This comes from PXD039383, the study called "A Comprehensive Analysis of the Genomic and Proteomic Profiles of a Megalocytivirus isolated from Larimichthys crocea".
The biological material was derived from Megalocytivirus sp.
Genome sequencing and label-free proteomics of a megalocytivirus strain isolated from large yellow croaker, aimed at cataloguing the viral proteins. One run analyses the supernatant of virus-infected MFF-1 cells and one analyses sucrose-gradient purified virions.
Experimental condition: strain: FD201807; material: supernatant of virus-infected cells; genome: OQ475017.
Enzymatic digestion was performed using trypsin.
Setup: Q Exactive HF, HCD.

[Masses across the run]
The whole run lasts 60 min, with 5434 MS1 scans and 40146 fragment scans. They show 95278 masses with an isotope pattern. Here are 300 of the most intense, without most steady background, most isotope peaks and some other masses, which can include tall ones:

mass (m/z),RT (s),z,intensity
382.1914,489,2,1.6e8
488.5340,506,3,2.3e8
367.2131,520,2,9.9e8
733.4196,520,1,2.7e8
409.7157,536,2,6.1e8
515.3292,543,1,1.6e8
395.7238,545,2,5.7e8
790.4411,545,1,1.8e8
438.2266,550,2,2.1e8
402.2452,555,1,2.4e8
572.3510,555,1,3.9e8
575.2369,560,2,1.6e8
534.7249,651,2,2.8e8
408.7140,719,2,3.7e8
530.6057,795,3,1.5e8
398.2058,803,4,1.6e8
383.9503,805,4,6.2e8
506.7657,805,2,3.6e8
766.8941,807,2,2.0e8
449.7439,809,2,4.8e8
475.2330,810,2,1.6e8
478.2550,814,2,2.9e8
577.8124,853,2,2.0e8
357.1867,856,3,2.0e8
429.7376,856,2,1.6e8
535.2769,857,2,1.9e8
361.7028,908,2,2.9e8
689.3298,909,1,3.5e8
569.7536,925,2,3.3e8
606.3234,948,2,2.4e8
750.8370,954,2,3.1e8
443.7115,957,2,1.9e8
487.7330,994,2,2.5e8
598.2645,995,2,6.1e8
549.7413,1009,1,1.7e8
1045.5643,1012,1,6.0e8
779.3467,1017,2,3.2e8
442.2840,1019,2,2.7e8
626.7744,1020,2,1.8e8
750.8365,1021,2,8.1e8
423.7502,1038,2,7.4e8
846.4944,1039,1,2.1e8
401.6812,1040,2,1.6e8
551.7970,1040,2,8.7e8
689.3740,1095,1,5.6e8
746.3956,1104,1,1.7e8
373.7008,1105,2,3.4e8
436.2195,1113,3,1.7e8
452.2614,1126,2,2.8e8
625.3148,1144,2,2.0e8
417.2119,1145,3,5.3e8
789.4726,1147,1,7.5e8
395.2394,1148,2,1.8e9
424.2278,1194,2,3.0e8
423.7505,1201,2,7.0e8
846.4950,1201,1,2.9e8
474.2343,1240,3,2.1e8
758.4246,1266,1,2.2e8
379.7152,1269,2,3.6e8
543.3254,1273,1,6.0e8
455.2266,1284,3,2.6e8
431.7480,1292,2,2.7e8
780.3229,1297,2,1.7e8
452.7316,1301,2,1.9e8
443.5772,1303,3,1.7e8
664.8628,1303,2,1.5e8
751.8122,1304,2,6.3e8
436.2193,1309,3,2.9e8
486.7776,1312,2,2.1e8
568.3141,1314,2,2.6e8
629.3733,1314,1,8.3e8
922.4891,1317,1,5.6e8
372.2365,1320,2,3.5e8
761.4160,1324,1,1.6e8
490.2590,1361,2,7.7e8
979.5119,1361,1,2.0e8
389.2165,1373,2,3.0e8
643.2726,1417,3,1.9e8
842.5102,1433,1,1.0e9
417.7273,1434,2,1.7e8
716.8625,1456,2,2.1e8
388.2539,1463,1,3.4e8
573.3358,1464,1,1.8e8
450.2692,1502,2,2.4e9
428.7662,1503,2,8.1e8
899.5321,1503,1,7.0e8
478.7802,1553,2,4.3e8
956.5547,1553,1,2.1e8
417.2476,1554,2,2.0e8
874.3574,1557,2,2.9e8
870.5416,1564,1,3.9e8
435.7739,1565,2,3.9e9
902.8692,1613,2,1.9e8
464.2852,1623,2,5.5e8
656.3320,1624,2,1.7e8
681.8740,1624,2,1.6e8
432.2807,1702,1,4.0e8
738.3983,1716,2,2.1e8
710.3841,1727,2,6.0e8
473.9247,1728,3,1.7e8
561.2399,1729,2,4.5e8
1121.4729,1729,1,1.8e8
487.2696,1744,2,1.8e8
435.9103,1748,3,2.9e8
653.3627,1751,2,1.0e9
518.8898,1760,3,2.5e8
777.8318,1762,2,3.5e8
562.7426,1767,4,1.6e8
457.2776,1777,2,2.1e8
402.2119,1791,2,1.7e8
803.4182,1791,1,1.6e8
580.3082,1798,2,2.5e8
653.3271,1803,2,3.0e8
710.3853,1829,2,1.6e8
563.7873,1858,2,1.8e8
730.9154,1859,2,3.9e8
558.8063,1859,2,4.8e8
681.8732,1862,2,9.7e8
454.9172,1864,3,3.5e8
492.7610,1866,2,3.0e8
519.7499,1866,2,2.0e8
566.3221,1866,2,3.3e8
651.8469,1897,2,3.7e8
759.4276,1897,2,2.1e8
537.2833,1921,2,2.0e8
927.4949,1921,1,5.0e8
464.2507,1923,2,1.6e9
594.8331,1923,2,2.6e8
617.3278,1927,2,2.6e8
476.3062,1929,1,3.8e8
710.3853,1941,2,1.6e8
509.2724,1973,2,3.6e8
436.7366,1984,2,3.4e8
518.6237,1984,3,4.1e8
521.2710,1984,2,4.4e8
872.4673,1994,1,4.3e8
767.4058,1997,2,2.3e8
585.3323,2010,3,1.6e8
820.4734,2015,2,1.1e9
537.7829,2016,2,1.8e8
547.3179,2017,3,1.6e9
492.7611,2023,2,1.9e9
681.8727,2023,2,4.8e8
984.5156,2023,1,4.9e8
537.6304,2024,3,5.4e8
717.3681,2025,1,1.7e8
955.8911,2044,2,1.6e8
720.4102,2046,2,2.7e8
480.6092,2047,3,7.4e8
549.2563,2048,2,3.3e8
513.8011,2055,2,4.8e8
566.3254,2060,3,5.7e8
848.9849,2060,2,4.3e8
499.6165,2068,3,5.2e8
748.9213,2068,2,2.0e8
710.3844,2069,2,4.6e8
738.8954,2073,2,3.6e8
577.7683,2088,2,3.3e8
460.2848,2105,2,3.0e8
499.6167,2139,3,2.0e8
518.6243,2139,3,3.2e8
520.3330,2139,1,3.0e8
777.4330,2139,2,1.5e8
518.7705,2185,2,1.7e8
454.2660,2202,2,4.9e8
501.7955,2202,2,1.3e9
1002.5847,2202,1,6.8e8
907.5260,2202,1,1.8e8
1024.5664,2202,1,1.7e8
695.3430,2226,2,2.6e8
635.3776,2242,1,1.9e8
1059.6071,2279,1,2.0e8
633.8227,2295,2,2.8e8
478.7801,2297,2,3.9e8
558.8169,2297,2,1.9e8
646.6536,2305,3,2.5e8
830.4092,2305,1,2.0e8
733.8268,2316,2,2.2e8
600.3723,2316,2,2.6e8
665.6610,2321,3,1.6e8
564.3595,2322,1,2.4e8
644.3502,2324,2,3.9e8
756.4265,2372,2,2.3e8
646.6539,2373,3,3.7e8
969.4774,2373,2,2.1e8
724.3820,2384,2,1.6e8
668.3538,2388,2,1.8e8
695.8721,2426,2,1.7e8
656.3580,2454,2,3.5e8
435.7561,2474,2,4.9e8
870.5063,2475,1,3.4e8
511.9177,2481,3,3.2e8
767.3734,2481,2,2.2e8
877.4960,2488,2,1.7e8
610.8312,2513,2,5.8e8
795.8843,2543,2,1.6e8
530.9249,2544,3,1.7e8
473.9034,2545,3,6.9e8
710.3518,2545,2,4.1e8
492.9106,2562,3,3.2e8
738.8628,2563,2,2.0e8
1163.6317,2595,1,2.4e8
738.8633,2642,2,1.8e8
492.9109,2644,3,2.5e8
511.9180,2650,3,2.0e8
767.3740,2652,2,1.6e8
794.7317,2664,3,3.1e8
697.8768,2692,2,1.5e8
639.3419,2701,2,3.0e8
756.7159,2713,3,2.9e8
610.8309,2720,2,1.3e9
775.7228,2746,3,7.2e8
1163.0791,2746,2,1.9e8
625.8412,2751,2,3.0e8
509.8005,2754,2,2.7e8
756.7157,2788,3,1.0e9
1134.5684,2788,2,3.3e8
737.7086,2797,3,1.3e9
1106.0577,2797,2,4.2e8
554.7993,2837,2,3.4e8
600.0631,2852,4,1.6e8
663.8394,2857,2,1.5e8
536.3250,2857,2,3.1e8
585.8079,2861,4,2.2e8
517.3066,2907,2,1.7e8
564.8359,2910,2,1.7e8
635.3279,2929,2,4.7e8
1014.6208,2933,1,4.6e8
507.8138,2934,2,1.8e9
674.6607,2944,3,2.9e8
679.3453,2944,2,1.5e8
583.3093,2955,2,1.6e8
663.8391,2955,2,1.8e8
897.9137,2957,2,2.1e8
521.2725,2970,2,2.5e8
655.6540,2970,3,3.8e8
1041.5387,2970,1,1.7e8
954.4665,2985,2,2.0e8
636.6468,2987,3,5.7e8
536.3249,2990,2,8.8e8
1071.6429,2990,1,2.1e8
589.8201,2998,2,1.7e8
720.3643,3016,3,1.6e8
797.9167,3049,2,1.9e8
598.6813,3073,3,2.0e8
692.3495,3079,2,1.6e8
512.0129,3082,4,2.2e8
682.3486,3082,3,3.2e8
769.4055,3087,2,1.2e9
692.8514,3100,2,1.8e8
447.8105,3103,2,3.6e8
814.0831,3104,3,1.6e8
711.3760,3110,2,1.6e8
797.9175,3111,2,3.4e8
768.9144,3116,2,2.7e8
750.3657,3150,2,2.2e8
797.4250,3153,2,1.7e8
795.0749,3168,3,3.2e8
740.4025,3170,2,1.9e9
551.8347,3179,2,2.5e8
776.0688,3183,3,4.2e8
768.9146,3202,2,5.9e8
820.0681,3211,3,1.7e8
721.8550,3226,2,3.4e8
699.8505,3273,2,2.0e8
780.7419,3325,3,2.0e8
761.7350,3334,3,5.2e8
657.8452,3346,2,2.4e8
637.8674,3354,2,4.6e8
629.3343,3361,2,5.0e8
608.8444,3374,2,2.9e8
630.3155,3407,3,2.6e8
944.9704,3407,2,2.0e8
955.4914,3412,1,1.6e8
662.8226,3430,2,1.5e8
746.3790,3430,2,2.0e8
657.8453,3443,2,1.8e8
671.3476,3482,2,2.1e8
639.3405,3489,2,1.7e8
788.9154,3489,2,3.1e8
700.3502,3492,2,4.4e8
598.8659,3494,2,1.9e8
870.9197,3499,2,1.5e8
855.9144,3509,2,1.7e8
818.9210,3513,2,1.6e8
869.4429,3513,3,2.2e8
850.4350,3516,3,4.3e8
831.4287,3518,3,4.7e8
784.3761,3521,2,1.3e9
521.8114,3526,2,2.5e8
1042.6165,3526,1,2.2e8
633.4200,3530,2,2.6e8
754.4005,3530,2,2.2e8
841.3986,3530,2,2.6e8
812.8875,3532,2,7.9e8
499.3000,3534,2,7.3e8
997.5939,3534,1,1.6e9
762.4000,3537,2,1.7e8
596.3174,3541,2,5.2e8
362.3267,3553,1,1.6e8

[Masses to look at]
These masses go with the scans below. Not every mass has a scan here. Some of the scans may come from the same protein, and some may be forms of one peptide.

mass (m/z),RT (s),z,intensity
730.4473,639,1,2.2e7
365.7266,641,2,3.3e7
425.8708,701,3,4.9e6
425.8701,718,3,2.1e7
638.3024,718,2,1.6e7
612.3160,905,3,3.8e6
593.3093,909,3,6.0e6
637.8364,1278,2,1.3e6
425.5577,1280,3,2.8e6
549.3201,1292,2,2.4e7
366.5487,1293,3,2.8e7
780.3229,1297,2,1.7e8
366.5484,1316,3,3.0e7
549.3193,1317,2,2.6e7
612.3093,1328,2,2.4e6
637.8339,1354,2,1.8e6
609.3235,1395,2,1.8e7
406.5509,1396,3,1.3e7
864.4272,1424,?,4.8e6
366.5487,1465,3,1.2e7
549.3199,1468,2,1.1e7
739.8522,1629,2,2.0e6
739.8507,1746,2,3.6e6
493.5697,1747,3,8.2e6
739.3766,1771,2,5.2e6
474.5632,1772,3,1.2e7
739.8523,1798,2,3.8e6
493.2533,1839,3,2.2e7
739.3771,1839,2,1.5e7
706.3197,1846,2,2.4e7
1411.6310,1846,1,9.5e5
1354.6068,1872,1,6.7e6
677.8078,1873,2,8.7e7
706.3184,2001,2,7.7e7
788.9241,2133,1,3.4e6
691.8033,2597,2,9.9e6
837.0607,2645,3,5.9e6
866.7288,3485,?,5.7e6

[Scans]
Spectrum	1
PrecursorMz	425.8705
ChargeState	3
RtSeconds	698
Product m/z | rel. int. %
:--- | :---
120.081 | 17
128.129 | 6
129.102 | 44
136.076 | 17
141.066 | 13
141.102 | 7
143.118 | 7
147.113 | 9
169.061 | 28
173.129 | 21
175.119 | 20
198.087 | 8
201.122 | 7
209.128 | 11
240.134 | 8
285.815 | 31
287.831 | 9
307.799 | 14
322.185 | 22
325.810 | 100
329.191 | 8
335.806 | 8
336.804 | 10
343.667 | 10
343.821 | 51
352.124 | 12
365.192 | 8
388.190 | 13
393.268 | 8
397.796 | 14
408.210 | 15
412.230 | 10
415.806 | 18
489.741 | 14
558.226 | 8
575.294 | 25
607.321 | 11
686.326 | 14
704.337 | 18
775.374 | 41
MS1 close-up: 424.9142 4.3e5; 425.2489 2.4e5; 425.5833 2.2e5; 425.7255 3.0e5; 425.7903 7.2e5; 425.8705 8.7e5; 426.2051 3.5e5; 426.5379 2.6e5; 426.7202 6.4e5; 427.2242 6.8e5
Marked peaks: 129.10 = y1-H2O | 136.08 = immonium Y | 147.11 = y1 | 169.06 = b2-H2O | 201.12 = y2-NH3 | 343.67 = y5-H2O^2 | 388.19 = y6^2 | 412.23 = y3 | 575.29 = y4 | 686.33 = y5-H2O | 704.34 = y5 | 775.37 = y6
ID: EGGGSLAEYH(+57.02)AK
Probability: 40%

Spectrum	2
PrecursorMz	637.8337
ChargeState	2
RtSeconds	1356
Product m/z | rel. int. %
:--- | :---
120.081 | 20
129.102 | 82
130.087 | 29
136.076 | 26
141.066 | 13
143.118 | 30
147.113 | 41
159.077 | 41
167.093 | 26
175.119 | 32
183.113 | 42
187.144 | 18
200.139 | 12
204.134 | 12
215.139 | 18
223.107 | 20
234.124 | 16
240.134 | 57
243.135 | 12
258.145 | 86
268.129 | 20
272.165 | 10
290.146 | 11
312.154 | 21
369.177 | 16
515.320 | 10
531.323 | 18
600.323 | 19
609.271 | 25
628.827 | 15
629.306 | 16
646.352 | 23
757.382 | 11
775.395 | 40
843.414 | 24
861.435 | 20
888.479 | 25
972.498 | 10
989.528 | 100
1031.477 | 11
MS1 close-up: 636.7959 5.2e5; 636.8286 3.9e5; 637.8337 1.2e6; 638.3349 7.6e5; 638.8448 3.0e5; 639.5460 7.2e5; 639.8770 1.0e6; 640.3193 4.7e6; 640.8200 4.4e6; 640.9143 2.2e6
Marked peaks: 129.10 = y1-H2O | 130.09 = y1-NH3 | 147.11 = y1 | 159.08 = a1 | 187.14 = int(TL-CO) | 215.14 = int(TL) | 243.14 = int(LE) | 258.15 = a2 | 268.13 = b2-H2O | 369.18 = b3-H2O | 531.32 = y4 | 628.83 = p-H2O^2 | 646.35 = y5 | 757.38 = y6-H2O | 775.40 = y6 | 888.48 = y7 | 972.50 = y8-NH3 | 989.53 = y8
ID: E(+57.02)VTLEDRLDK
Probability: 55%
Lower-ranked matches: (+57.02)-EVTLEDRLDK, 15%

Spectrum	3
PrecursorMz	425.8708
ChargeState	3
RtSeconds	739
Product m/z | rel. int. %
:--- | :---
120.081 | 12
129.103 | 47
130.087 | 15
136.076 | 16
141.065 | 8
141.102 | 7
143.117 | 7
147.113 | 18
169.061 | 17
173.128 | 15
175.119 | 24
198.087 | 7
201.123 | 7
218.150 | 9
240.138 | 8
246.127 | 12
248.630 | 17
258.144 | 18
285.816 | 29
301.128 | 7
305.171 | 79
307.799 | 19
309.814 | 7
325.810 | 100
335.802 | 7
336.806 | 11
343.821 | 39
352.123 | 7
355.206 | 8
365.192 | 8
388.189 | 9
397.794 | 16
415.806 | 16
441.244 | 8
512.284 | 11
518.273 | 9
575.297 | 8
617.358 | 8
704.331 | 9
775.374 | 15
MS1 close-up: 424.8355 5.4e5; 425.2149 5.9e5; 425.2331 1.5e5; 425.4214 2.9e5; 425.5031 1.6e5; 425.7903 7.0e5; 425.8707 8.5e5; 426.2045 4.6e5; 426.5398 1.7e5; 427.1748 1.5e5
Marked peaks: 129.10 = y1-H2O | 130.09 = y1-NH3 | 136.08 = immonium Y | 147.11 = y1 | 169.06 = b2-H2O | 201.12 = y2-NH3 | 218.15 = y2 | 355.21 = y3 | 388.19 = y6^2 | 518.27 = y4 | 704.33 = y5 | 775.37 = y6
ID: EGGGSLAE(+57.02)YHAK
Probability: 65%
Lower-ranked matches: EGGGSLAEYH(+57.02)AK, 10%

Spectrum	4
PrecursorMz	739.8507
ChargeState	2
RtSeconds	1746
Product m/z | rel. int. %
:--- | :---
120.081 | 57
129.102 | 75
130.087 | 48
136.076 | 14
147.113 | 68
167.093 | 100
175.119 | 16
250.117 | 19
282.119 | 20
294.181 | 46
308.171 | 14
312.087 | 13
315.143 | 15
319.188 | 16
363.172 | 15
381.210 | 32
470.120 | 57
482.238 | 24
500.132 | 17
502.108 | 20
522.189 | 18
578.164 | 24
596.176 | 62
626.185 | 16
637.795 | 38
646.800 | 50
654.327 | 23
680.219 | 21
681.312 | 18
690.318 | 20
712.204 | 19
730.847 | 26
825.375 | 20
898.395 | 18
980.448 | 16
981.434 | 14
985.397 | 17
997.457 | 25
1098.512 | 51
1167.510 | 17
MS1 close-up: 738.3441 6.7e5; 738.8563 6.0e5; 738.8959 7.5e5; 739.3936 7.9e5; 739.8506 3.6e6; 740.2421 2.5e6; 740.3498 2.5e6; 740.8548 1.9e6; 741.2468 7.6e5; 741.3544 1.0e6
Marked peaks: 120.08 = immonium F | 129.10 = y1-H2O | 130.09 = y1-NH3 | 147.11 = y1 | 282.12 = int(SH(+57.02)) | 294.18 = y2 | 363.17 = b3-H2O | 381.21 = y3 | 482.24 = b4 | 637.80 = y10-H2O^2 | 646.80 = y10^2 | 654.33 = y5 | 681.31 = y11-H2O^2 | 690.32 = y11^2 | 730.85 = p-H2O^2 | 825.38 = b7 | 898.40 = y7 | 980.45 = y8-NH3 | 985.40 = b8 | 997.46 = y8 | 1098.51 = y9 | 1167.51 = b10-H2O
ID: VSH(+57.02)TVEDC(+57.02)LSFK
Probability: 90%

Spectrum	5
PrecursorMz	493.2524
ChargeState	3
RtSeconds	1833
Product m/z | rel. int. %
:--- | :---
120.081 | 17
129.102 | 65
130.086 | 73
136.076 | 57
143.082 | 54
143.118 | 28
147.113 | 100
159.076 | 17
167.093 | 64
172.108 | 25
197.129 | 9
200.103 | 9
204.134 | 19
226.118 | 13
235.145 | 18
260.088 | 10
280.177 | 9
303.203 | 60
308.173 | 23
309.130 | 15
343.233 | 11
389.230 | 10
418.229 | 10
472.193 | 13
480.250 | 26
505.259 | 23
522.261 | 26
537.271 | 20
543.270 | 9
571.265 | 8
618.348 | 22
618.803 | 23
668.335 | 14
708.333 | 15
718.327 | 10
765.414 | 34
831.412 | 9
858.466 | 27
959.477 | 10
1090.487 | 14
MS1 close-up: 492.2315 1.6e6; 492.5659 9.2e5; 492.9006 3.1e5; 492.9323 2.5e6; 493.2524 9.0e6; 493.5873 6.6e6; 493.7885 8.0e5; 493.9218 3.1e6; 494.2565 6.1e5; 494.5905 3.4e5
Marked peaks: 120.08 = immonium F | 129.10 = y1-H2O | 130.09 = y1-NH3 | 136.08 = immonium Y | 143.08 = b2 | 147.11 = y1 | 260.09 = int(SDG) | 303.20 = y3 | 309.13 = int(NH(+57.02)) | 418.23 = y4 | 472.19 = int(YNH(+57.02)) | 480.25 = y8^2 | 505.26 = y5 | 537.27 = y9^2 | 571.27 = int(VYNH(+57.02)) | 618.35 = y6 | 618.80 = y10^2 | 668.34 = y11^2 | 765.41 = y7
ID: AAVYNH(+57.02)FISDGVK
Probability: 90%

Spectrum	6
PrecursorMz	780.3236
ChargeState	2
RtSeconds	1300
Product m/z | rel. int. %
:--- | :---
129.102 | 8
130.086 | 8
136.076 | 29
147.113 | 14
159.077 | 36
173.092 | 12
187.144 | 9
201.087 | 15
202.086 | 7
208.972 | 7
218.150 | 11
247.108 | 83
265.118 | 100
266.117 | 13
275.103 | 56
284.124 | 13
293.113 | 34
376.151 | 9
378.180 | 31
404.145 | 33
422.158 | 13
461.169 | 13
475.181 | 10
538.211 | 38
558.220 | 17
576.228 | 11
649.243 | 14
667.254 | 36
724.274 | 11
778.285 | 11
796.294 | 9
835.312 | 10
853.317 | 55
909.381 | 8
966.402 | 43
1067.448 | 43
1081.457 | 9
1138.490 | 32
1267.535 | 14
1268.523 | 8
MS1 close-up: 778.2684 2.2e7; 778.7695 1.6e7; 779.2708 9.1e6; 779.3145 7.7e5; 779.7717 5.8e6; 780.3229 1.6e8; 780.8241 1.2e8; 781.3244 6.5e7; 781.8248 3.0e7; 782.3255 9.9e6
Marked peaks: 129.10 = y1-H2O | 130.09 = y1-NH3 | 136.08 = immonium Y | 147.11 = y1 | 173.09 = int(AT) | 201.09 = int(EA) | 218.15 = y2 | 265.12 = a2 | 275.10 = b2-H2O | 293.11 = b2 | 378.18 = y3 | 404.15 = b3-H2O | 422.16 = b3 | 475.18 = b4-H2O | 538.21 = y4 | 576.23 = b5-H2O | 649.24 = y5-H2O | 667.25 = y5 | 835.31 = y6-H2O | 853.32 = y6 | 966.40 = y7 | 1067.45 = y8 | 1138.49 = y9 | 1267.54 = y10
ID: EYEATLE(+57.02)EC(+57.02)C(+57.02)AK
Probability: 70%

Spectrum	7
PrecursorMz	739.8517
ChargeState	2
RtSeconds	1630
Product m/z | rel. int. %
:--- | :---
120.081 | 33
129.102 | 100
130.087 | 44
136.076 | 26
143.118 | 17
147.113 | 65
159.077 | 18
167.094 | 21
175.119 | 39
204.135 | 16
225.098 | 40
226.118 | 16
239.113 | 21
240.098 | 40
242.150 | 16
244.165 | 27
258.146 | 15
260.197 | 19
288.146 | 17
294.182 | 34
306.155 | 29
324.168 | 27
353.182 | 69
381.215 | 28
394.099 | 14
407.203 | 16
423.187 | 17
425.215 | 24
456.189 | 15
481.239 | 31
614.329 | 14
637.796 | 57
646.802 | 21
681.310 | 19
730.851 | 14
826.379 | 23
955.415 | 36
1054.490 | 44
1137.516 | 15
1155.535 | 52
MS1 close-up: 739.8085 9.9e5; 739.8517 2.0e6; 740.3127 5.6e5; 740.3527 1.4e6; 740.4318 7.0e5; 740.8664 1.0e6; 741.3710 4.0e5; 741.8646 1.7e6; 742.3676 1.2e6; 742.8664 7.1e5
The same precursor as scan 4, but 2 min earlier. A modification may sit on another residue here, which would move the fragments between the two sites. Recurring here: scan 4's y1, y2, y3 and y10^2.
Marked peaks: 120.08 = immonium F | 129.10 = y1-H2O | 130.09 = y1-NH3 | 147.11 = y1 | 225.10 = int(SH) | 239.11 = int(HT) | 294.18 = y2 | 306.16 = b3-H2O | 324.17 = b3 | 381.22 = y3 | 407.20 = b4-H2O | 425.22 = b4 | 637.80 = y10-H2O^2 | 646.80 = y10^2 | 681.31 = y11-H2O^2 | 730.85 = p-H2O^2 | 826.38 = y6 | 955.42 = y7 | 1054.49 = y8 | 1155.54 = y9
ID: VSHTVED(+57.02)C(+57.02)LSFK
Probability: 70%

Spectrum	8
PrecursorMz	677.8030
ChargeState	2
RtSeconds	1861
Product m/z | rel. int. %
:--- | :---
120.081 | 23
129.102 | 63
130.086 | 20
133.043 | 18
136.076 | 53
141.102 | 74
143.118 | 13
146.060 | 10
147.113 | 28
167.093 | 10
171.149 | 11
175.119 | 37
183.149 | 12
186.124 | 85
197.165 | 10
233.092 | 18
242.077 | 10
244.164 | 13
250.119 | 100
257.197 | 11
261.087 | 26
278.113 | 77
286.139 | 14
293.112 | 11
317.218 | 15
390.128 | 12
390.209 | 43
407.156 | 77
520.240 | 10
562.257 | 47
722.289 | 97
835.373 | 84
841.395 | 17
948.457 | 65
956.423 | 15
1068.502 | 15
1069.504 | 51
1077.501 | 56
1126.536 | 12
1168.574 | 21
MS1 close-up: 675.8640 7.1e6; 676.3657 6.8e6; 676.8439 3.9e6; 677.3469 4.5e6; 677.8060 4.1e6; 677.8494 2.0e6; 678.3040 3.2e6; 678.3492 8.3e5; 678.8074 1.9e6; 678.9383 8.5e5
Marked peaks: 133.04 = immonium C(cam) | 136.08 = immonium Y | 175.12 = y1 | 250.12 = a2 | 261.09 = b2-NH3 | 278.11 = b2 | 293.11 = int(YE) | 390.13 = b3-NH3 | 390.21 = y3 | 407.16 = b3 | 520.24 = b4 | 562.26 = y5 | 722.29 = y6 | 835.37 = y7 | 948.46 = y8 | 1077.50 = y9
ID: NYELLC(+57.02)GDNTR
Probability: 90%

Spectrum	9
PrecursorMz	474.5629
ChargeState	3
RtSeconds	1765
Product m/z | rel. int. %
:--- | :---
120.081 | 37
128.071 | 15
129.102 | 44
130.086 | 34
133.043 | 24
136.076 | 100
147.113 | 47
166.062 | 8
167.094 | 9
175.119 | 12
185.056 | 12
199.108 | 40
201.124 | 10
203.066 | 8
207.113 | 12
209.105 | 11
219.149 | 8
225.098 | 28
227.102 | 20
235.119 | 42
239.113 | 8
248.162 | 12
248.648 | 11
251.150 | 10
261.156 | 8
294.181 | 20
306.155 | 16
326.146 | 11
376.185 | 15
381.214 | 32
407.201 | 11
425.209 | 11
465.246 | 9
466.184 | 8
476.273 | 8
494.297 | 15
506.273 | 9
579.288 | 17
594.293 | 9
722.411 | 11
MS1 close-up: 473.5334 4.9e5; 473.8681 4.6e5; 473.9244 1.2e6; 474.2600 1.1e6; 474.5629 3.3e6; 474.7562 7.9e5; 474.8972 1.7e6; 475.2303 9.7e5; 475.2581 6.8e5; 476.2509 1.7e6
Against scan 4, the neutral mass is about 57.02 Da lighter. Recurring here: that scan's y1, y2 and y3.
Marked peaks: 120.08 = immonium F | 129.10 = y1-H2O | 130.09 = y1-NH3 | 133.04 = immonium C(cam) | 147.11 = y1 | 294.18 = y2 | 306.16 = b3-H2O | 326.15 = int(SHT) | 381.21 = y3 | 407.20 = b4-H2O | 494.30 = y4 | 506.27 = b5-H2O
ID: VSHTVEDC(+57.02)LSFK
Probability: 90%

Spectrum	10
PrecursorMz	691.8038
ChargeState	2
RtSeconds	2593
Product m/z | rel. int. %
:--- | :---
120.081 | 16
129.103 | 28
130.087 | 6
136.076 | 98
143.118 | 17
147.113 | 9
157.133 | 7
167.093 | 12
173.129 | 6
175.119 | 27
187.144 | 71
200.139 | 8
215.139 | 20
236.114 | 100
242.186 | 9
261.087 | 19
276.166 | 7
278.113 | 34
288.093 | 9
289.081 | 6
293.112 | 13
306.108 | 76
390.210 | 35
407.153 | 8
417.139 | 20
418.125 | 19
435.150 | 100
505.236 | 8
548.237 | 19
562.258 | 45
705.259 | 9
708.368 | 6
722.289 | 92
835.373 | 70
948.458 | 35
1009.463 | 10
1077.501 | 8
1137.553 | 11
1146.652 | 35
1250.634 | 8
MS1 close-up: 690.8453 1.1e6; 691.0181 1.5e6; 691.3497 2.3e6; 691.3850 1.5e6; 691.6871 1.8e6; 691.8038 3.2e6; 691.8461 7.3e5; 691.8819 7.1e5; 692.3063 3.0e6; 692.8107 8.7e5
Against scan 8, this peptide measures about 28.00 Da heavier. Recurring here: that scan's y1, y3, y5, y6, y7, y8 and y9. Shifted by that mass: scan 8's b2 to 306.11, b3 to 435.15, b4 to 548.24.
Marked peaks: 136.08 = immonium Y | 175.12 = y1 | 276.17 = y2 | 278.11 = a2 | 289.08 = b2-NH3 | 293.11 = int(YE) | 306.11 = b2 | 390.21 = y3 | 407.15 = a3 | 417.14 = b3-H2O | 418.13 = b3-NH3 | 435.15 = b3 | 505.24 = y4 | 548.24 = b4 | 562.26 = y5 | 705.26 = y6-NH3 | 722.29 = y6 | 835.37 = y7 | 948.46 = y8 | 1077.50 = y9
ID: (+27.99)-NYELLC(+57.02)GDNTR
Probability: 80%

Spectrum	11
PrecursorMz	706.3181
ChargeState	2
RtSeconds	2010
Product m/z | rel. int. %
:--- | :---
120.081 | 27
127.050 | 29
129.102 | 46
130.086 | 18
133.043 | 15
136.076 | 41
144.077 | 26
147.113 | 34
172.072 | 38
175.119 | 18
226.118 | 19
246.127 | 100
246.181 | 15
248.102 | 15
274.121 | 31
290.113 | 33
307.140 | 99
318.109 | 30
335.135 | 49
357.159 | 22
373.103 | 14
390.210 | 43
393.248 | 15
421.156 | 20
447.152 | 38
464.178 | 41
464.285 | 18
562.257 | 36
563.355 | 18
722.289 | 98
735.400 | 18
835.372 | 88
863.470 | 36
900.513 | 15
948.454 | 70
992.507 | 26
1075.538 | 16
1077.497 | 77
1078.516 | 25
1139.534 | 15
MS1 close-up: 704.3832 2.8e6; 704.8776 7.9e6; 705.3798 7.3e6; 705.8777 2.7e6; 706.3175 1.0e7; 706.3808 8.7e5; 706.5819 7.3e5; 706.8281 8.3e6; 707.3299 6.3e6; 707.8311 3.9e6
Compared with scan 8, this peptide measures about 57.03 Da heavier. The peaks in common include scan 8's y1, y3, y5, y6, y7, y8 and y9. Moved by the same mass: scan 8's b2 to 335.14, b3 to 464.18.
Marked peaks: 133.04 = immonium C(cam) | 136.08 = immonium Y | 144.08 = a1 | 172.07 = b1 | 175.12 = y1 | 246.13 = int(LC(+57.02)-CO) | 274.12 = int(LC(+57.02)) | 307.14 = a2 | 318.11 = b2-NH3 | 335.14 = b2 | 390.21 = y3 | 447.15 = b3-NH3 | 464.18 = b3 | 562.26 = y5 | 722.29 = y6 | 835.37 = y7 | 948.45 = y8 | 1077.50 = y9
ID: (+57.02)-NYELLC(+57.02)GDNTR
Probability: 75%

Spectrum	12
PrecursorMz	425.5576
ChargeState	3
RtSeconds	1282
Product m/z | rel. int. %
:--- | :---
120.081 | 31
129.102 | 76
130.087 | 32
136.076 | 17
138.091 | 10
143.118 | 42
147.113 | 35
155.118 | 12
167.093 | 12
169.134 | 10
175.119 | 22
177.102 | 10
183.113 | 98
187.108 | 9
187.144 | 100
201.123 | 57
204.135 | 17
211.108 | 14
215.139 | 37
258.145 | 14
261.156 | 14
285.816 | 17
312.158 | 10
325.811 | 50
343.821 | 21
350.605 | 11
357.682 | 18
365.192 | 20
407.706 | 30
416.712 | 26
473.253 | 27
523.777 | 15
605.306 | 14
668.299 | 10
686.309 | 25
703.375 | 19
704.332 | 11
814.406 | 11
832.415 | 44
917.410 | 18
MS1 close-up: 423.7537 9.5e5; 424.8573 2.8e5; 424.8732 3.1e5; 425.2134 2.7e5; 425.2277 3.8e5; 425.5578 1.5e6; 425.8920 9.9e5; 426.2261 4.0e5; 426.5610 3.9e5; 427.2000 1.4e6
Marked peaks: 129.10 = y1-H2O | 130.09 = y1-NH3 | 147.11 = y1 | 201.12 = a2 | 211.11 = b2-H2O | 312.16 = b3-H2O | 407.71 = y6-H2O^2 | 416.71 = y6^2 | 473.25 = y7^2 | 523.78 = y8^2 | 703.38 = y5 | 814.41 = y6-H2O | 832.42 = y6
ID: EVTLED(+57.02)RLDK
Probability: 40%
Lower-ranked matches: EVTLEDRLD(+57.02)K, 30%

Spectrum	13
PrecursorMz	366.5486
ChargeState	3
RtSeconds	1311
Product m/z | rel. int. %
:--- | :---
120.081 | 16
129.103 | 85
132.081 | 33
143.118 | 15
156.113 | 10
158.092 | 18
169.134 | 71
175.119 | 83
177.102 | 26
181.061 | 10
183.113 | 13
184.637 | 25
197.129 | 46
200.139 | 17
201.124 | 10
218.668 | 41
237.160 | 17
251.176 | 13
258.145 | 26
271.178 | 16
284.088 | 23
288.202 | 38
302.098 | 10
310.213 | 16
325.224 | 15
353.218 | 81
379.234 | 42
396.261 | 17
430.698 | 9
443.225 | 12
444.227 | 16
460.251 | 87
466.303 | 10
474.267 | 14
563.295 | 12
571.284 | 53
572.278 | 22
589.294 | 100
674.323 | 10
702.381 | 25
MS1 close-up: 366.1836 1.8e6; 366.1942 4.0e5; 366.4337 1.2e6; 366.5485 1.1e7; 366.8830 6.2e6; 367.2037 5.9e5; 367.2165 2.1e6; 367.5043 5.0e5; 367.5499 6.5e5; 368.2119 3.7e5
Marked peaks: 158.09 = y1-NH3 | 169.13 = int(PV-CO) | 175.12 = y1 | 183.11 = b2-NH3 | 197.13 = int(PV) | 200.14 = b2 | 271.18 = y2-NH3 | 284.09 = int(ED(+57.02)-H2O) | 288.20 = y2 | 302.10 = int(ED(+57.02)) | 310.21 = int(PVL) | 325.22 = int(KPV) | 379.23 = b4-NH3 | 396.26 = b4 | 443.23 = y3-NH3 | 460.25 = y3 | 571.28 = y4-H2O | 589.29 = y4 | 702.38 = y5
ID: AKPVLED(+57.02)LR
Probability: 75%

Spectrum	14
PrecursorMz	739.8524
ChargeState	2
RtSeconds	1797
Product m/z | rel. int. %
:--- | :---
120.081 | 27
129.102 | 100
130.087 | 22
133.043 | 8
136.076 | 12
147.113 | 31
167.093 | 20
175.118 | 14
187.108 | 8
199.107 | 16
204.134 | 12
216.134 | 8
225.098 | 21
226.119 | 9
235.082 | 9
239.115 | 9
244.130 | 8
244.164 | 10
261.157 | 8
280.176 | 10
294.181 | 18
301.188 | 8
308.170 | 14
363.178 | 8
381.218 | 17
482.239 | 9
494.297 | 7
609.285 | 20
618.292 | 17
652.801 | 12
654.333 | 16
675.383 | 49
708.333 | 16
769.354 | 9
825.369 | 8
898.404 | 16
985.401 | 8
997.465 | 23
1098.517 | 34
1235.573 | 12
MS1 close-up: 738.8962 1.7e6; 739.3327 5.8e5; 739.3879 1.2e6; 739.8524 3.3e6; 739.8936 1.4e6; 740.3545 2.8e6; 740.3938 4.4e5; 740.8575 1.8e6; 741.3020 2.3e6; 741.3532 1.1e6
The same precursor as scan 4. A modification may sit on another residue here, which would move the fragments between the two sites. Recurring here: scan 4's b8, y1, y2, y3, y5, y7, y8 and y9.
Marked peaks: 120.08 = immonium F | 129.10 = a1 | 130.09 = y1-NH3 | 133.04 = immonium C(cam) | 147.11 = y1 | 216.13 = a2 | 225.10 = int(SH) | 226.12 = b2-H2O | 239.12 = int(HT) | 244.13 = b2 | 294.18 = y2 | 363.18 = b3-H2O | 381.22 = y3 | 482.24 = b4 | 494.30 = y4 | 609.29 = y10-H2O^2 | 618.29 = y10^2 | 652.80 = y11-H2O^2 | 654.33 = y5 | 769.35 = y6 | 825.37 = b7 | 898.40 = y7 | 985.40 = b8 | 997.47 = y8 | 1098.52 = y9 | 1235.57 = y10
ID: (+57.02)-VSHTVEDC(+57.02)LSFK
Probability: 70%

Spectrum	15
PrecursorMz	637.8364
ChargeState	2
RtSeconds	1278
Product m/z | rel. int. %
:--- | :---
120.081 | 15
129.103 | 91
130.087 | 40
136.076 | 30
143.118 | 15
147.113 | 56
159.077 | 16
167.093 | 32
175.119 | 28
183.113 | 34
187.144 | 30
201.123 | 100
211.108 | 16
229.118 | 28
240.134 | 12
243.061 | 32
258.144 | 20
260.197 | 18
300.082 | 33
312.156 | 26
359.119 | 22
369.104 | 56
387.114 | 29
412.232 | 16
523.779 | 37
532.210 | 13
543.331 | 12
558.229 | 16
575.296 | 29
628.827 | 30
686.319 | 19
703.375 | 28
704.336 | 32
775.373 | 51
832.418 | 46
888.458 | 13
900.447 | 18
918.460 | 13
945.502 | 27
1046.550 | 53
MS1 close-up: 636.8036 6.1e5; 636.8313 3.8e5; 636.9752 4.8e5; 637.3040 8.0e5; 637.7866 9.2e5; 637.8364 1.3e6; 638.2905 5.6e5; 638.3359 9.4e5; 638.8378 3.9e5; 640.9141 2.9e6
Marked peaks: 129.10 = y1-H2O | 130.09 = y1-NH3 | 147.11 = y1 | 201.12 = a2 | 211.11 = b2-H2O | 229.12 = b2 | 312.16 = b3-H2O | 523.78 = y8^2 | 628.83 = p-H2O^2 | 703.38 = y5 | 832.42 = y6 | 900.45 = b7 | 945.50 = y7 | 1046.55 = y8
ID: EVTLED(+57.02)RLDK
Probability: 50%
Lower-ranked matches: EVTLEDRLD(+57.02)K, 20%

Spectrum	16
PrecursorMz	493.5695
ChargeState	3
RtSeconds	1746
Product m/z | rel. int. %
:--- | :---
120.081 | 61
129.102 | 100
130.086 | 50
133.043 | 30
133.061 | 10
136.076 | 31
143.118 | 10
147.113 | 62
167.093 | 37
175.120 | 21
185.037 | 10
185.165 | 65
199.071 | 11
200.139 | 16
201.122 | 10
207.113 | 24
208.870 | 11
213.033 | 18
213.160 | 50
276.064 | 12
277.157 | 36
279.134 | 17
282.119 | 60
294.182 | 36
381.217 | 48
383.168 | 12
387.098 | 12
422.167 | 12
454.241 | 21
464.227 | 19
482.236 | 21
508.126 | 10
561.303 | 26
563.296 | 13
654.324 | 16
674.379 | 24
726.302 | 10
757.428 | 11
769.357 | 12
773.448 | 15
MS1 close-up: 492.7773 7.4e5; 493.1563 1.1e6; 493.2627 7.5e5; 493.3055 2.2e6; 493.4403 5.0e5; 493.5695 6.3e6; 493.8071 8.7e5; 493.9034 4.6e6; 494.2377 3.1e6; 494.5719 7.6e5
Marked peaks: 120.08 = immonium F | 129.10 = a1 | 130.09 = y1-NH3 | 133.04 = immonium C(cam) | 147.11 = y1 | 201.12 = int(TV) | 276.06 = int(DC(+57.02)) | 277.16 = y2-NH3 | 294.18 = y2 | 381.22 = y3 | 454.24 = a4 | 464.23 = b4-H2O | 482.24 = b4 | 563.30 = b5-H2O | 654.32 = y5 | 769.36 = y6
ID: (+57.02)-VSHTVEDC(+57.02)LSFK
Probability: 45%
Lower-ranked matches: VSH(+57.02)TVEDC(+57.02)LSFK, 30%

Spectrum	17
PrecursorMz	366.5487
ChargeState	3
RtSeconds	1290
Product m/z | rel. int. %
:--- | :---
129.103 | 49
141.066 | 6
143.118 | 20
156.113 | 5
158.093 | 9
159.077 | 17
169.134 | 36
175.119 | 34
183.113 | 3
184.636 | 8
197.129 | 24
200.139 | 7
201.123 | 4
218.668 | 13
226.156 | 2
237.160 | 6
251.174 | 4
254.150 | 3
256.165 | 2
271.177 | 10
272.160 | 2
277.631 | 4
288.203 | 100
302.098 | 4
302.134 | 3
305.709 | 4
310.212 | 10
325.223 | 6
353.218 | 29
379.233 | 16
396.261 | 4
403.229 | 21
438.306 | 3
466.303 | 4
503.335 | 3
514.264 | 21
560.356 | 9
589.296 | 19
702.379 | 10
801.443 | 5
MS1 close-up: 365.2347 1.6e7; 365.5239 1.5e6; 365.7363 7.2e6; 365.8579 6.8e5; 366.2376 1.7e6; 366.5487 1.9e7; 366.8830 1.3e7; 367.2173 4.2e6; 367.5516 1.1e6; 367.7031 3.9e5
Marked peaks: 158.09 = y1-NH3 | 169.13 = int(PV-CO) | 175.12 = y1 | 183.11 = b2-NH3 | 197.13 = int(PV) | 200.14 = b2 | 226.16 = int(KP) | 271.18 = y2-NH3 | 288.20 = y2 | 302.10 = int(E(+57.02)D) | 310.21 = int(PVL) | 325.22 = int(KPV) | 379.23 = b4-NH3 | 396.26 = b4 | 403.23 = y3 | 438.31 = int(KPVL) | 589.30 = y4 | 702.38 = y5 | 801.44 = y6
ID: AKPVLE(+57.02)DLR
Probability: 70%

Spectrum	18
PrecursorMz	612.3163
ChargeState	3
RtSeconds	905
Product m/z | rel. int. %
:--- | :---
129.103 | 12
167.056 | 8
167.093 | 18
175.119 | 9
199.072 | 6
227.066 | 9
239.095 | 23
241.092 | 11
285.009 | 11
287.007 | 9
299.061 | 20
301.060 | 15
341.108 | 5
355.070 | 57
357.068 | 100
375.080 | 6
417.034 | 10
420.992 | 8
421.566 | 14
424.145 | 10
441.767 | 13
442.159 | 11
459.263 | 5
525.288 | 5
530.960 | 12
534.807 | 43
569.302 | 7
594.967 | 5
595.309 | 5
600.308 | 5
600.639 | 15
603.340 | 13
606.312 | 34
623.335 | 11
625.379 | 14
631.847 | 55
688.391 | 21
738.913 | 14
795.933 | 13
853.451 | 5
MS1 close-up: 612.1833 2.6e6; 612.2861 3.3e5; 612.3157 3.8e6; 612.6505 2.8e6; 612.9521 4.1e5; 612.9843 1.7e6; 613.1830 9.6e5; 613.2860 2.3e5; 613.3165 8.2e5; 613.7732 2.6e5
Marked peaks: 175.12 = y1 | 227.07 = b2-H2O | 341.11 = b3-H2O | 441.77 = y7^2 | 442.16 = b4-H2O | 530.96 = y12^3 | 534.81 = y8^2 | 569.30 = y13^3 | 606.31 = p-H2O^3 | 623.34 = y9-NH3^2 | 625.38 = y5 | 631.85 = y9^2 | 688.39 = y10^2 | 738.91 = y11^2 | 795.93 = y12^2 | 853.45 = y13^2
ID: EDNTIH(+57.02)WTRPQKPR
Probability: 75%

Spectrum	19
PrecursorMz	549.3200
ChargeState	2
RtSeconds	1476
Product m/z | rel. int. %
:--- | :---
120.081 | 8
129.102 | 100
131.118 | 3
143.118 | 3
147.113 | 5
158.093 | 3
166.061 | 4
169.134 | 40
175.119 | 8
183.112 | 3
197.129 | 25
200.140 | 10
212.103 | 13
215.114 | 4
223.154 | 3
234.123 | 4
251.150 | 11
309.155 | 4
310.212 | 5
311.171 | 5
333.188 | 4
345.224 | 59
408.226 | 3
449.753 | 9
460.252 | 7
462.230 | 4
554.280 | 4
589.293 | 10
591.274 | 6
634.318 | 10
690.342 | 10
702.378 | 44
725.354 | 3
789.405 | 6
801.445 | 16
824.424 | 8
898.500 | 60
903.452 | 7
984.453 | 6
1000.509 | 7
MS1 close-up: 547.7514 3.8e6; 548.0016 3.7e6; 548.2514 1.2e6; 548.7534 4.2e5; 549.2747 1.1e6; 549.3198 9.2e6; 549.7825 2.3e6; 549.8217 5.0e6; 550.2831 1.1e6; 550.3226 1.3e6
Marked peaks: nothing assigned
ID: no confident match

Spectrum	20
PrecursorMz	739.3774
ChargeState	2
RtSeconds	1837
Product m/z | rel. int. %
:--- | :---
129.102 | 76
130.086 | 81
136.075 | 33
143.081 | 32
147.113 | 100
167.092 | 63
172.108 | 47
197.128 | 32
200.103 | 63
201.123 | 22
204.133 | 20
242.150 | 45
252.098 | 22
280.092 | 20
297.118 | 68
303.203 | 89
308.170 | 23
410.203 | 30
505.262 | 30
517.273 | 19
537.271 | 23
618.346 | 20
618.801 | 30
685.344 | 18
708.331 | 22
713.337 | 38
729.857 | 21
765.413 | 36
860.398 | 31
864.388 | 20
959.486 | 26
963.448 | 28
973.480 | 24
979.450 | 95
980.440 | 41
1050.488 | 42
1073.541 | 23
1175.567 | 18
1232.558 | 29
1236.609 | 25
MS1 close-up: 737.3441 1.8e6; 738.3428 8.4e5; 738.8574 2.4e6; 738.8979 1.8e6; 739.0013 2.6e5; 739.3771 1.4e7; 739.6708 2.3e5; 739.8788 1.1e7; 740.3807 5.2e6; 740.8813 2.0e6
Marked peaks: nothing assigned
ID: unknown

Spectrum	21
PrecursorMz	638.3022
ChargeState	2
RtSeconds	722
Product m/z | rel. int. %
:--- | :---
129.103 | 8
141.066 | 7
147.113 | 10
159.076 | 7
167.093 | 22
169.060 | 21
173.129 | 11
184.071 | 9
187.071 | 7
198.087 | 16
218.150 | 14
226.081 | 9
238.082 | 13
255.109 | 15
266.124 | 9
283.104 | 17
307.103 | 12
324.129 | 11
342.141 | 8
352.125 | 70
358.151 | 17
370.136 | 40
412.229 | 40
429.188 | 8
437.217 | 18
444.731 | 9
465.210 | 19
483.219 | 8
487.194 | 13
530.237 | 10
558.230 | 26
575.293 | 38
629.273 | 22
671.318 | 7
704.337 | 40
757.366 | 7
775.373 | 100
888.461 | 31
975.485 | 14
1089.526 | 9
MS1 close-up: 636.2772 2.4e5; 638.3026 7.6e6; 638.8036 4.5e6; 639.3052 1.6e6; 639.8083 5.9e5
Marked peaks: 129.10 = y1-H2O | 147.11 = y1 | 159.08 = a2 | 169.06 = b2-H2O | 187.07 = b2 | 218.15 = y2 | 226.08 = b3-H2O | 266.12 = int(H(+57.02)A) | 283.10 = b4-H2O | 358.15 = int(YH(+57.02)) | 370.14 = b5-H2O | 412.23 = y3 | 429.19 = int(YH(+57.02)A) | 444.73 = y7^2 | 483.22 = b6-H2O | 487.19 = int(EYH(+57.02)) | 558.23 = int(AEYH(+57.02)) | 575.29 = y4 | 704.34 = y5 | 757.37 = y6-H2O | 775.37 = y6 | 888.46 = y7 | 975.49 = y8 | 1089.53 = y10
ID: EGGGSLAEYH(+57.02)AK
Probability: 90%

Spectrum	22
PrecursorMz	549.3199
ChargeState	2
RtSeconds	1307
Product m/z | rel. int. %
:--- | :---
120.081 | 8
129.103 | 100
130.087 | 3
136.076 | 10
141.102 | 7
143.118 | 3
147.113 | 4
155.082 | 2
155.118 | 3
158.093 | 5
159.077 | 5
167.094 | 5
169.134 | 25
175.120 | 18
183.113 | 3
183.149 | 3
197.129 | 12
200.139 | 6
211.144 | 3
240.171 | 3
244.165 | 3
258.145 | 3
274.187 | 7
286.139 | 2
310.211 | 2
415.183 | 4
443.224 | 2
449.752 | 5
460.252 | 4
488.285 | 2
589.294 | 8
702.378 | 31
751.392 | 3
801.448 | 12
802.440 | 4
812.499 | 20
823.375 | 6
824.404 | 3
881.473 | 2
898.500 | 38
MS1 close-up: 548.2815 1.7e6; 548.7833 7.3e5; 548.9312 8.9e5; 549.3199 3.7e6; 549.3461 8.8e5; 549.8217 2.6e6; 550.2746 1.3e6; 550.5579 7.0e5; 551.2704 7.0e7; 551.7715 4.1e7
Marked peaks: 158.09 = y1-NH3 | 175.12 = y1 | 183.11 = b2-NH3 | 200.14 = b2 | 310.21 = int(PVL) | 415.18 = int(LED(+57.02)) | 443.22 = y3-NH3 | 449.75 = y7^2 | 460.25 = y3 | 589.29 = y4 | 702.38 = y5 | 801.45 = y6 | 881.47 = y7-NH3 | 898.50 = y7
ID: AKPVLED(+57.02)LR
Probability: 70%

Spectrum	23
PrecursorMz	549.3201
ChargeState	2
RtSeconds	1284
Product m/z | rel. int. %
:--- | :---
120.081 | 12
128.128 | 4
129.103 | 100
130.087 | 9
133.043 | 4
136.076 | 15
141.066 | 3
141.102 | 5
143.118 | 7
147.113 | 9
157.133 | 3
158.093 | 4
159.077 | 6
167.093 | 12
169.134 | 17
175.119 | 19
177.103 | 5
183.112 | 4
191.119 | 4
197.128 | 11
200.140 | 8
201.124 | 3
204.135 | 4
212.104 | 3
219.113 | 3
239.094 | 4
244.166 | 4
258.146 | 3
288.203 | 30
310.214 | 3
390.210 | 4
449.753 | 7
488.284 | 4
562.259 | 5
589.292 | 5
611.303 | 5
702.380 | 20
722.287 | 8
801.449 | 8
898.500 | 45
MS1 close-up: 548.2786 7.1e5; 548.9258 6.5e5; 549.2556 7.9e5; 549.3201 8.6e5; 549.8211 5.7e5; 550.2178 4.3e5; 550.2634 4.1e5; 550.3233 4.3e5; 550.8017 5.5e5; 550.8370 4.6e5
Marked peaks: 158.09 = y1-NH3 | 175.12 = y1 | 183.11 = b2-NH3 | 200.14 = b2 | 288.20 = y2 | 310.21 = int(PVL) | 449.75 = y7^2 | 589.29 = y4 | 611.30 = int(PVLED(+57.02)) | 702.38 = y5 | 801.45 = y6 | 898.50 = y7
ID: AKPVLED(+57.02)LR
Probability: 45%
Lower-ranked matches: AKPVLE(+57.02)DLR, 30%

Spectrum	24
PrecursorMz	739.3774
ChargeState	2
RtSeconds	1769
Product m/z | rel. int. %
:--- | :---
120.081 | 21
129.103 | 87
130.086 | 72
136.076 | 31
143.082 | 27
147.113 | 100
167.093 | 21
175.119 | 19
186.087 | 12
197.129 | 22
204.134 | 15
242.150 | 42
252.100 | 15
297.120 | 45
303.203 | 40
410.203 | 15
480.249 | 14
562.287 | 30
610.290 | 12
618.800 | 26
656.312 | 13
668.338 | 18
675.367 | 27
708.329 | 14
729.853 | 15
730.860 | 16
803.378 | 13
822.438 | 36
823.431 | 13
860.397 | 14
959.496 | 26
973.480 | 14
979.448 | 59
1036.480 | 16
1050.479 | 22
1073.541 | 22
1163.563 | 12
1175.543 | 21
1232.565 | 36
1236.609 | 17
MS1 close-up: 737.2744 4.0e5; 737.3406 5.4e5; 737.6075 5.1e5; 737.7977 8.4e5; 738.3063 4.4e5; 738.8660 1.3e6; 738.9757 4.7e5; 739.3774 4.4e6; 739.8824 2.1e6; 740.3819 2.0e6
The same neutral mass as scan 5, in a different charge state. A modification may sit on another residue here, which would move the fragments between the two sites. The peaks in common include scan 5's b2, y1, y3, y8^2, y10^2 and y11^2.
Marked peaks: 120.08 = immonium F | 129.10 = y1-H2O | 130.09 = y1-NH3 | 136.08 = immonium Y | 143.08 = b2 | 147.11 = y1 | 242.15 = b3 | 303.20 = y3 | 480.25 = y8^2 | 562.29 = y5 | 610.29 = y10-NH3^2 | 618.80 = y10^2 | 656.31 = b6 | 668.34 = y11^2 | 675.37 = y6 | 730.86 = p-NH3^2 | 803.38 = b7 | 822.44 = y7 | 959.50 = y8 | 1073.54 = y9 | 1175.54 = b10 | 1232.57 = b11 | 1236.61 = y10
ID: AAVYNHFISD(+57.02)GVK
Probability: 75%

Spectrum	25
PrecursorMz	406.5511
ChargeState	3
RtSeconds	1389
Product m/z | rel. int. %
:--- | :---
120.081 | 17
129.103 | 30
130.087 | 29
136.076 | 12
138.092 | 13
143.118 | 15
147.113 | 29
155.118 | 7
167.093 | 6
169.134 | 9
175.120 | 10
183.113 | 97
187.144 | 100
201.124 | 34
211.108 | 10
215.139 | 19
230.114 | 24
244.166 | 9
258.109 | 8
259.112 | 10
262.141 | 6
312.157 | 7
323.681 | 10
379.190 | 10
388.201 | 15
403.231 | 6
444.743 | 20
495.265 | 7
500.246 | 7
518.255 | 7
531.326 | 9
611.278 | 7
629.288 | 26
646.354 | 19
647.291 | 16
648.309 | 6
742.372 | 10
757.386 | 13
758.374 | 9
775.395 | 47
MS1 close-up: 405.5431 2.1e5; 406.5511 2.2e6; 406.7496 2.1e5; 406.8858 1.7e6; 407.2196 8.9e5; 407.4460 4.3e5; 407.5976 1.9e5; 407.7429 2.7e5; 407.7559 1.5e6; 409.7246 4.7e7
Marked peaks: 129.10 = y1-H2O | 130.09 = y1-NH3 | 147.11 = y1 | 201.12 = a2 | 211.11 = b2-H2O | 262.14 = y2 | 312.16 = b3-H2O | 323.68 = y5^2 | 388.20 = y6^2 | 444.74 = y7^2 | 495.27 = y8^2 | 500.25 = int(DRLD) | 531.33 = y4 | 646.35 = y5 | 757.39 = y6-H2O | 758.37 = y6-NH3 | 775.40 = y6
ID: EVTLEDRLDK
Probability: 99%

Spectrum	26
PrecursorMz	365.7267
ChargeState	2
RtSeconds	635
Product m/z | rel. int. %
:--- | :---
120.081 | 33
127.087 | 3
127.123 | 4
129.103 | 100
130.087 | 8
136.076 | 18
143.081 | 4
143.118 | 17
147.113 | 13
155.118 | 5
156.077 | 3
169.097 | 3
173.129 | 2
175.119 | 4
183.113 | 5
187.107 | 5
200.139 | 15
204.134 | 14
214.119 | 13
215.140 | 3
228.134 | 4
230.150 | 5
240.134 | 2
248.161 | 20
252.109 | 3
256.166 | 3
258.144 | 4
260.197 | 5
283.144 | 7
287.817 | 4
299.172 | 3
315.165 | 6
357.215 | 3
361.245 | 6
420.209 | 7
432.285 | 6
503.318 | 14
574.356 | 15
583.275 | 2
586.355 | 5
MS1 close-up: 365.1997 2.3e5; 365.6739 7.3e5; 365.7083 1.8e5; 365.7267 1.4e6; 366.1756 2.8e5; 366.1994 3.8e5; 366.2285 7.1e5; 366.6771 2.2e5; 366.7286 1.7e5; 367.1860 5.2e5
Marked peaks: 129.10 = a1 | 130.09 = y1-NH3 | 143.08 = int(AA) | 147.11 = y1 | 200.14 = a2 | 214.12 = int(AAA) | 215.14 = int(LT) | 228.13 = b2 | 230.15 = y2-H2O | 248.16 = y2 | 256.17 = int(AAL) | 299.17 = b3 | 357.22 = p-NH3^2 | 361.25 = y3 | 432.29 = y4 | 503.32 = y5 | 574.36 = y6
ID: (+57.02)-VAAALTK
Probability: 85%

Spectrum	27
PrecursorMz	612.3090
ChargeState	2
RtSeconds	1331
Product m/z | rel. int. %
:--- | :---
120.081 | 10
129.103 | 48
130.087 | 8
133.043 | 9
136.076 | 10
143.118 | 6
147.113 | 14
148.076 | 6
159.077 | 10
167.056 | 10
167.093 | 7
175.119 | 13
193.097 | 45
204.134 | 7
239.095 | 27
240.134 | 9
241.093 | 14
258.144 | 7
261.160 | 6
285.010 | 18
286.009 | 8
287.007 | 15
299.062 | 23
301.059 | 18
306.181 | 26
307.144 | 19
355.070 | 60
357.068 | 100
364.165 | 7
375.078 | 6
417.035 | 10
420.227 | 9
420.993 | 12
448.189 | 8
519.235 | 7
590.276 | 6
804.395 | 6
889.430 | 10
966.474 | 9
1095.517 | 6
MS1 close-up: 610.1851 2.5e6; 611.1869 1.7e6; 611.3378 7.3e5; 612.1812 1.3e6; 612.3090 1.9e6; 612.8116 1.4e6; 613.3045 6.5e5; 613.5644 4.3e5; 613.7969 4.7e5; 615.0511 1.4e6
Marked peaks: 120.08 = immonium F | 129.10 = y1-H2O | 130.09 = y1-NH3 | 133.04 = immonium C(cam) | 147.11 = y1 | 240.13 = b2-H2O | 258.14 = b2 | 307.14 = y2 | 420.23 = y3 | 804.40 = b6 | 966.47 = y7 | 1095.52 = y8
ID: KENFE(+57.02)VLC(+57.02)K
Probability: 35%

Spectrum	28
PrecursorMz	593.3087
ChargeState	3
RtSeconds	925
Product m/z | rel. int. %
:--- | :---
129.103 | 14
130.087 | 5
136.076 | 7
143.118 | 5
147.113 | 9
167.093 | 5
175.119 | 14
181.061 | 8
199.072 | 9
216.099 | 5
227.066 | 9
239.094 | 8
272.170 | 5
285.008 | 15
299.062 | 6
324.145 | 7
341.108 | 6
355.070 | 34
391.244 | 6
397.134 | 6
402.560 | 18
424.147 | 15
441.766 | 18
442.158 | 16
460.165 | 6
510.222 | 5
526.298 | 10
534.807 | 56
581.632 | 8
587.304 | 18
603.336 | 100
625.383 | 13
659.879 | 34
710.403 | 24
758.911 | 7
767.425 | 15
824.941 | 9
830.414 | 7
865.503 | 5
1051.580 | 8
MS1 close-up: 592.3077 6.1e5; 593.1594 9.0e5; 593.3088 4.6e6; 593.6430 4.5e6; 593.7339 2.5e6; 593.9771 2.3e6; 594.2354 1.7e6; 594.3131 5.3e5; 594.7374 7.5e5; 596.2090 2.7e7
Marked peaks: 175.12 = y1 | 216.10 = int(NT) | 227.07 = b2-H2O | 272.17 = y2 | 324.15 = int(HW) | 341.11 = b3-H2O | 391.24 = y6^2 | 441.77 = y7^2 | 442.16 = b4-H2O | 460.17 = b4 | 526.30 = y8-NH3^2 | 534.81 = y8^2 | 587.30 = p-H2O^3 | 603.34 = y9^2 | 625.38 = y5 | 659.88 = y10^2 | 710.40 = y11^2 | 758.91 = y12-NH3^2 | 767.43 = y12^2 | 824.94 = y13^2 | 865.50 = y7-NH3 | 1051.58 = y8-NH3
ID: EDNTIHWTRPQKPR
Probability: 99%

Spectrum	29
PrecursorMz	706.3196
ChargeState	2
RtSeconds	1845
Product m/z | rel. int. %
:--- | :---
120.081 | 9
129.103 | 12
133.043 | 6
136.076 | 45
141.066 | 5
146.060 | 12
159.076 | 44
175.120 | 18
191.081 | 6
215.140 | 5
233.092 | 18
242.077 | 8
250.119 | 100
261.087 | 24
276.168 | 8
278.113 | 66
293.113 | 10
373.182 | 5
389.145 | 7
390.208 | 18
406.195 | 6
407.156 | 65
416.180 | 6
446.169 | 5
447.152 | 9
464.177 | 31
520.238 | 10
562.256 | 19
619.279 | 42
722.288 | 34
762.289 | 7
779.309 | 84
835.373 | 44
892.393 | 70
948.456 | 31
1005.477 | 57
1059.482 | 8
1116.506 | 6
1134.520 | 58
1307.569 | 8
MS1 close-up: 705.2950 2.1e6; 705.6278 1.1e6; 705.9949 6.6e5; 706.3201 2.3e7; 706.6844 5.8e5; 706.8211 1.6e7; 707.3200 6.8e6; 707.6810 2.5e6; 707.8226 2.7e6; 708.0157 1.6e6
Relative to scan 8, this peptide measures about 57.03 Da heavier. The peaks in common include scan 8's b2, b3, b4, y1 and y3. Moved by the same mass: scan 8's y5 to 619.28, y6 to 779.31, y7 to 892.39, y8 to 1005.48, y9 to 1134.52.
Marked peaks: 133.04 = immonium C(cam) | 136.08 = immonium Y | 175.12 = y1 | 250.12 = a2 | 261.09 = b2-NH3 | 276.17 = y2 | 278.11 = b2 | 293.11 = int(YE) | 373.18 = y3-NH3 | 389.15 = b3-H2O | 390.21 = y3 | 406.20 = int(YEL) | 407.16 = b3 | 520.24 = b4 | 562.26 = y4 | 619.28 = y5 | 762.29 = y6-NH3 | 779.31 = y6 | 892.39 = y7 | 1005.48 = y8 | 1116.51 = y9-H2O | 1134.52 = y9
ID: NYELLC(+57.02)GD(+57.02)NTR
Probability: 90%

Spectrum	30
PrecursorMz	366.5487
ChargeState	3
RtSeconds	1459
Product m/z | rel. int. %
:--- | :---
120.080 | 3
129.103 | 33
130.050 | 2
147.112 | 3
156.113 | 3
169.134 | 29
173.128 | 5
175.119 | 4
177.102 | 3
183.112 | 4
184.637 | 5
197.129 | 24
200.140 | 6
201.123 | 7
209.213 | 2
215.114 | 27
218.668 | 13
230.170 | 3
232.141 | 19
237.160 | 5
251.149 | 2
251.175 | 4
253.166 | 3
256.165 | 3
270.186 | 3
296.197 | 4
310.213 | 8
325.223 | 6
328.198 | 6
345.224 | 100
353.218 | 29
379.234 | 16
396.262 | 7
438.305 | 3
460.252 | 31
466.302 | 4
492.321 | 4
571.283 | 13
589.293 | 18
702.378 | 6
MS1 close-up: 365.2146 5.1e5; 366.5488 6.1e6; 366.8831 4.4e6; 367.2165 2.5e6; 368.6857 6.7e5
Marked peaks: nothing assigned
ID: no peptide assigned

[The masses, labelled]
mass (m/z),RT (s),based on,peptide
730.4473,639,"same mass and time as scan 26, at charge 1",(+57.02)-VAAALTK
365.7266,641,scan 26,(+57.02)-VAAALTK
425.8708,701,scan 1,EGGGSLAEYH(+57.02)AK (only a guess)
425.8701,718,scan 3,EGGGSLAE(+57.02)YHAK (uncertain)
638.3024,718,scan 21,EGGGSLAEYH(+57.02)AK
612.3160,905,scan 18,EDNTIH(+57.02)WTRPQKPR (uncertain)
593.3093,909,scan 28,EDNTIHWTRPQKPR
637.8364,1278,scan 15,EVTLED(+57.02)RLDK (uncertain)
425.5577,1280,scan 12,EVTLED(+57.02)RLDK (only a guess)
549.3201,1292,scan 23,AKPVLED(+57.02)LR (only a guess)
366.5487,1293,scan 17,AKPVLE(+57.02)DLR (uncertain)
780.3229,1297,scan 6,EYEATLE(+57.02)EC(+57.02)C(+57.02)AK (uncertain)
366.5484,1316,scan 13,AKPVLED(+57.02)LR (uncertain)
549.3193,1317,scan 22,AKPVLED(+57.02)LR (uncertain)
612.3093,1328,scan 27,KENFE(+57.02)VLC(+57.02)K (only a guess)
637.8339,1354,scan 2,E(+57.02)VTLEDRLDK (uncertain)
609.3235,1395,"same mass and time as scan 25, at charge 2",EVTLEDRLDK
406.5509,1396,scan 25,EVTLEDRLDK
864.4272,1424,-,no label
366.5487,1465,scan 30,no label
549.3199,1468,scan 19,no label
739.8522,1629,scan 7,VSHTVED(+57.02)C(+57.02)LSFK (uncertain)
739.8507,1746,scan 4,VSH(+57.02)TVEDC(+57.02)LSFK
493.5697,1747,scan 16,(+57.02)-VSHTVEDC(+57.02)LSFK (only a guess)
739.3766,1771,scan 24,AAVYNHFISD(+57.02)GVK (uncertain)
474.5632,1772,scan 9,VSHTVEDC(+57.02)LSFK
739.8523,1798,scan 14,(+57.02)-VSHTVEDC(+57.02)LSFK (uncertain)
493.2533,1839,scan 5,AAVYNH(+57.02)FISDGVK
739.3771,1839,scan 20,no label
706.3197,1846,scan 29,NYELLC(+57.02)GD(+57.02)NTR
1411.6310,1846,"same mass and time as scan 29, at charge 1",NYELLC(+57.02)GD(+57.02)NTR
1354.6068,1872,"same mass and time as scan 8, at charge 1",NYELLC(+57.02)GDNTR
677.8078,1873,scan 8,NYELLC(+57.02)GDNTR
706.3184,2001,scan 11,(+57.02)-NYELLC(+57.02)GDNTR (uncertain)
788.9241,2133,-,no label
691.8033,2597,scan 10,(+27.99)-NYELLC(+57.02)GDNTR (uncertain)
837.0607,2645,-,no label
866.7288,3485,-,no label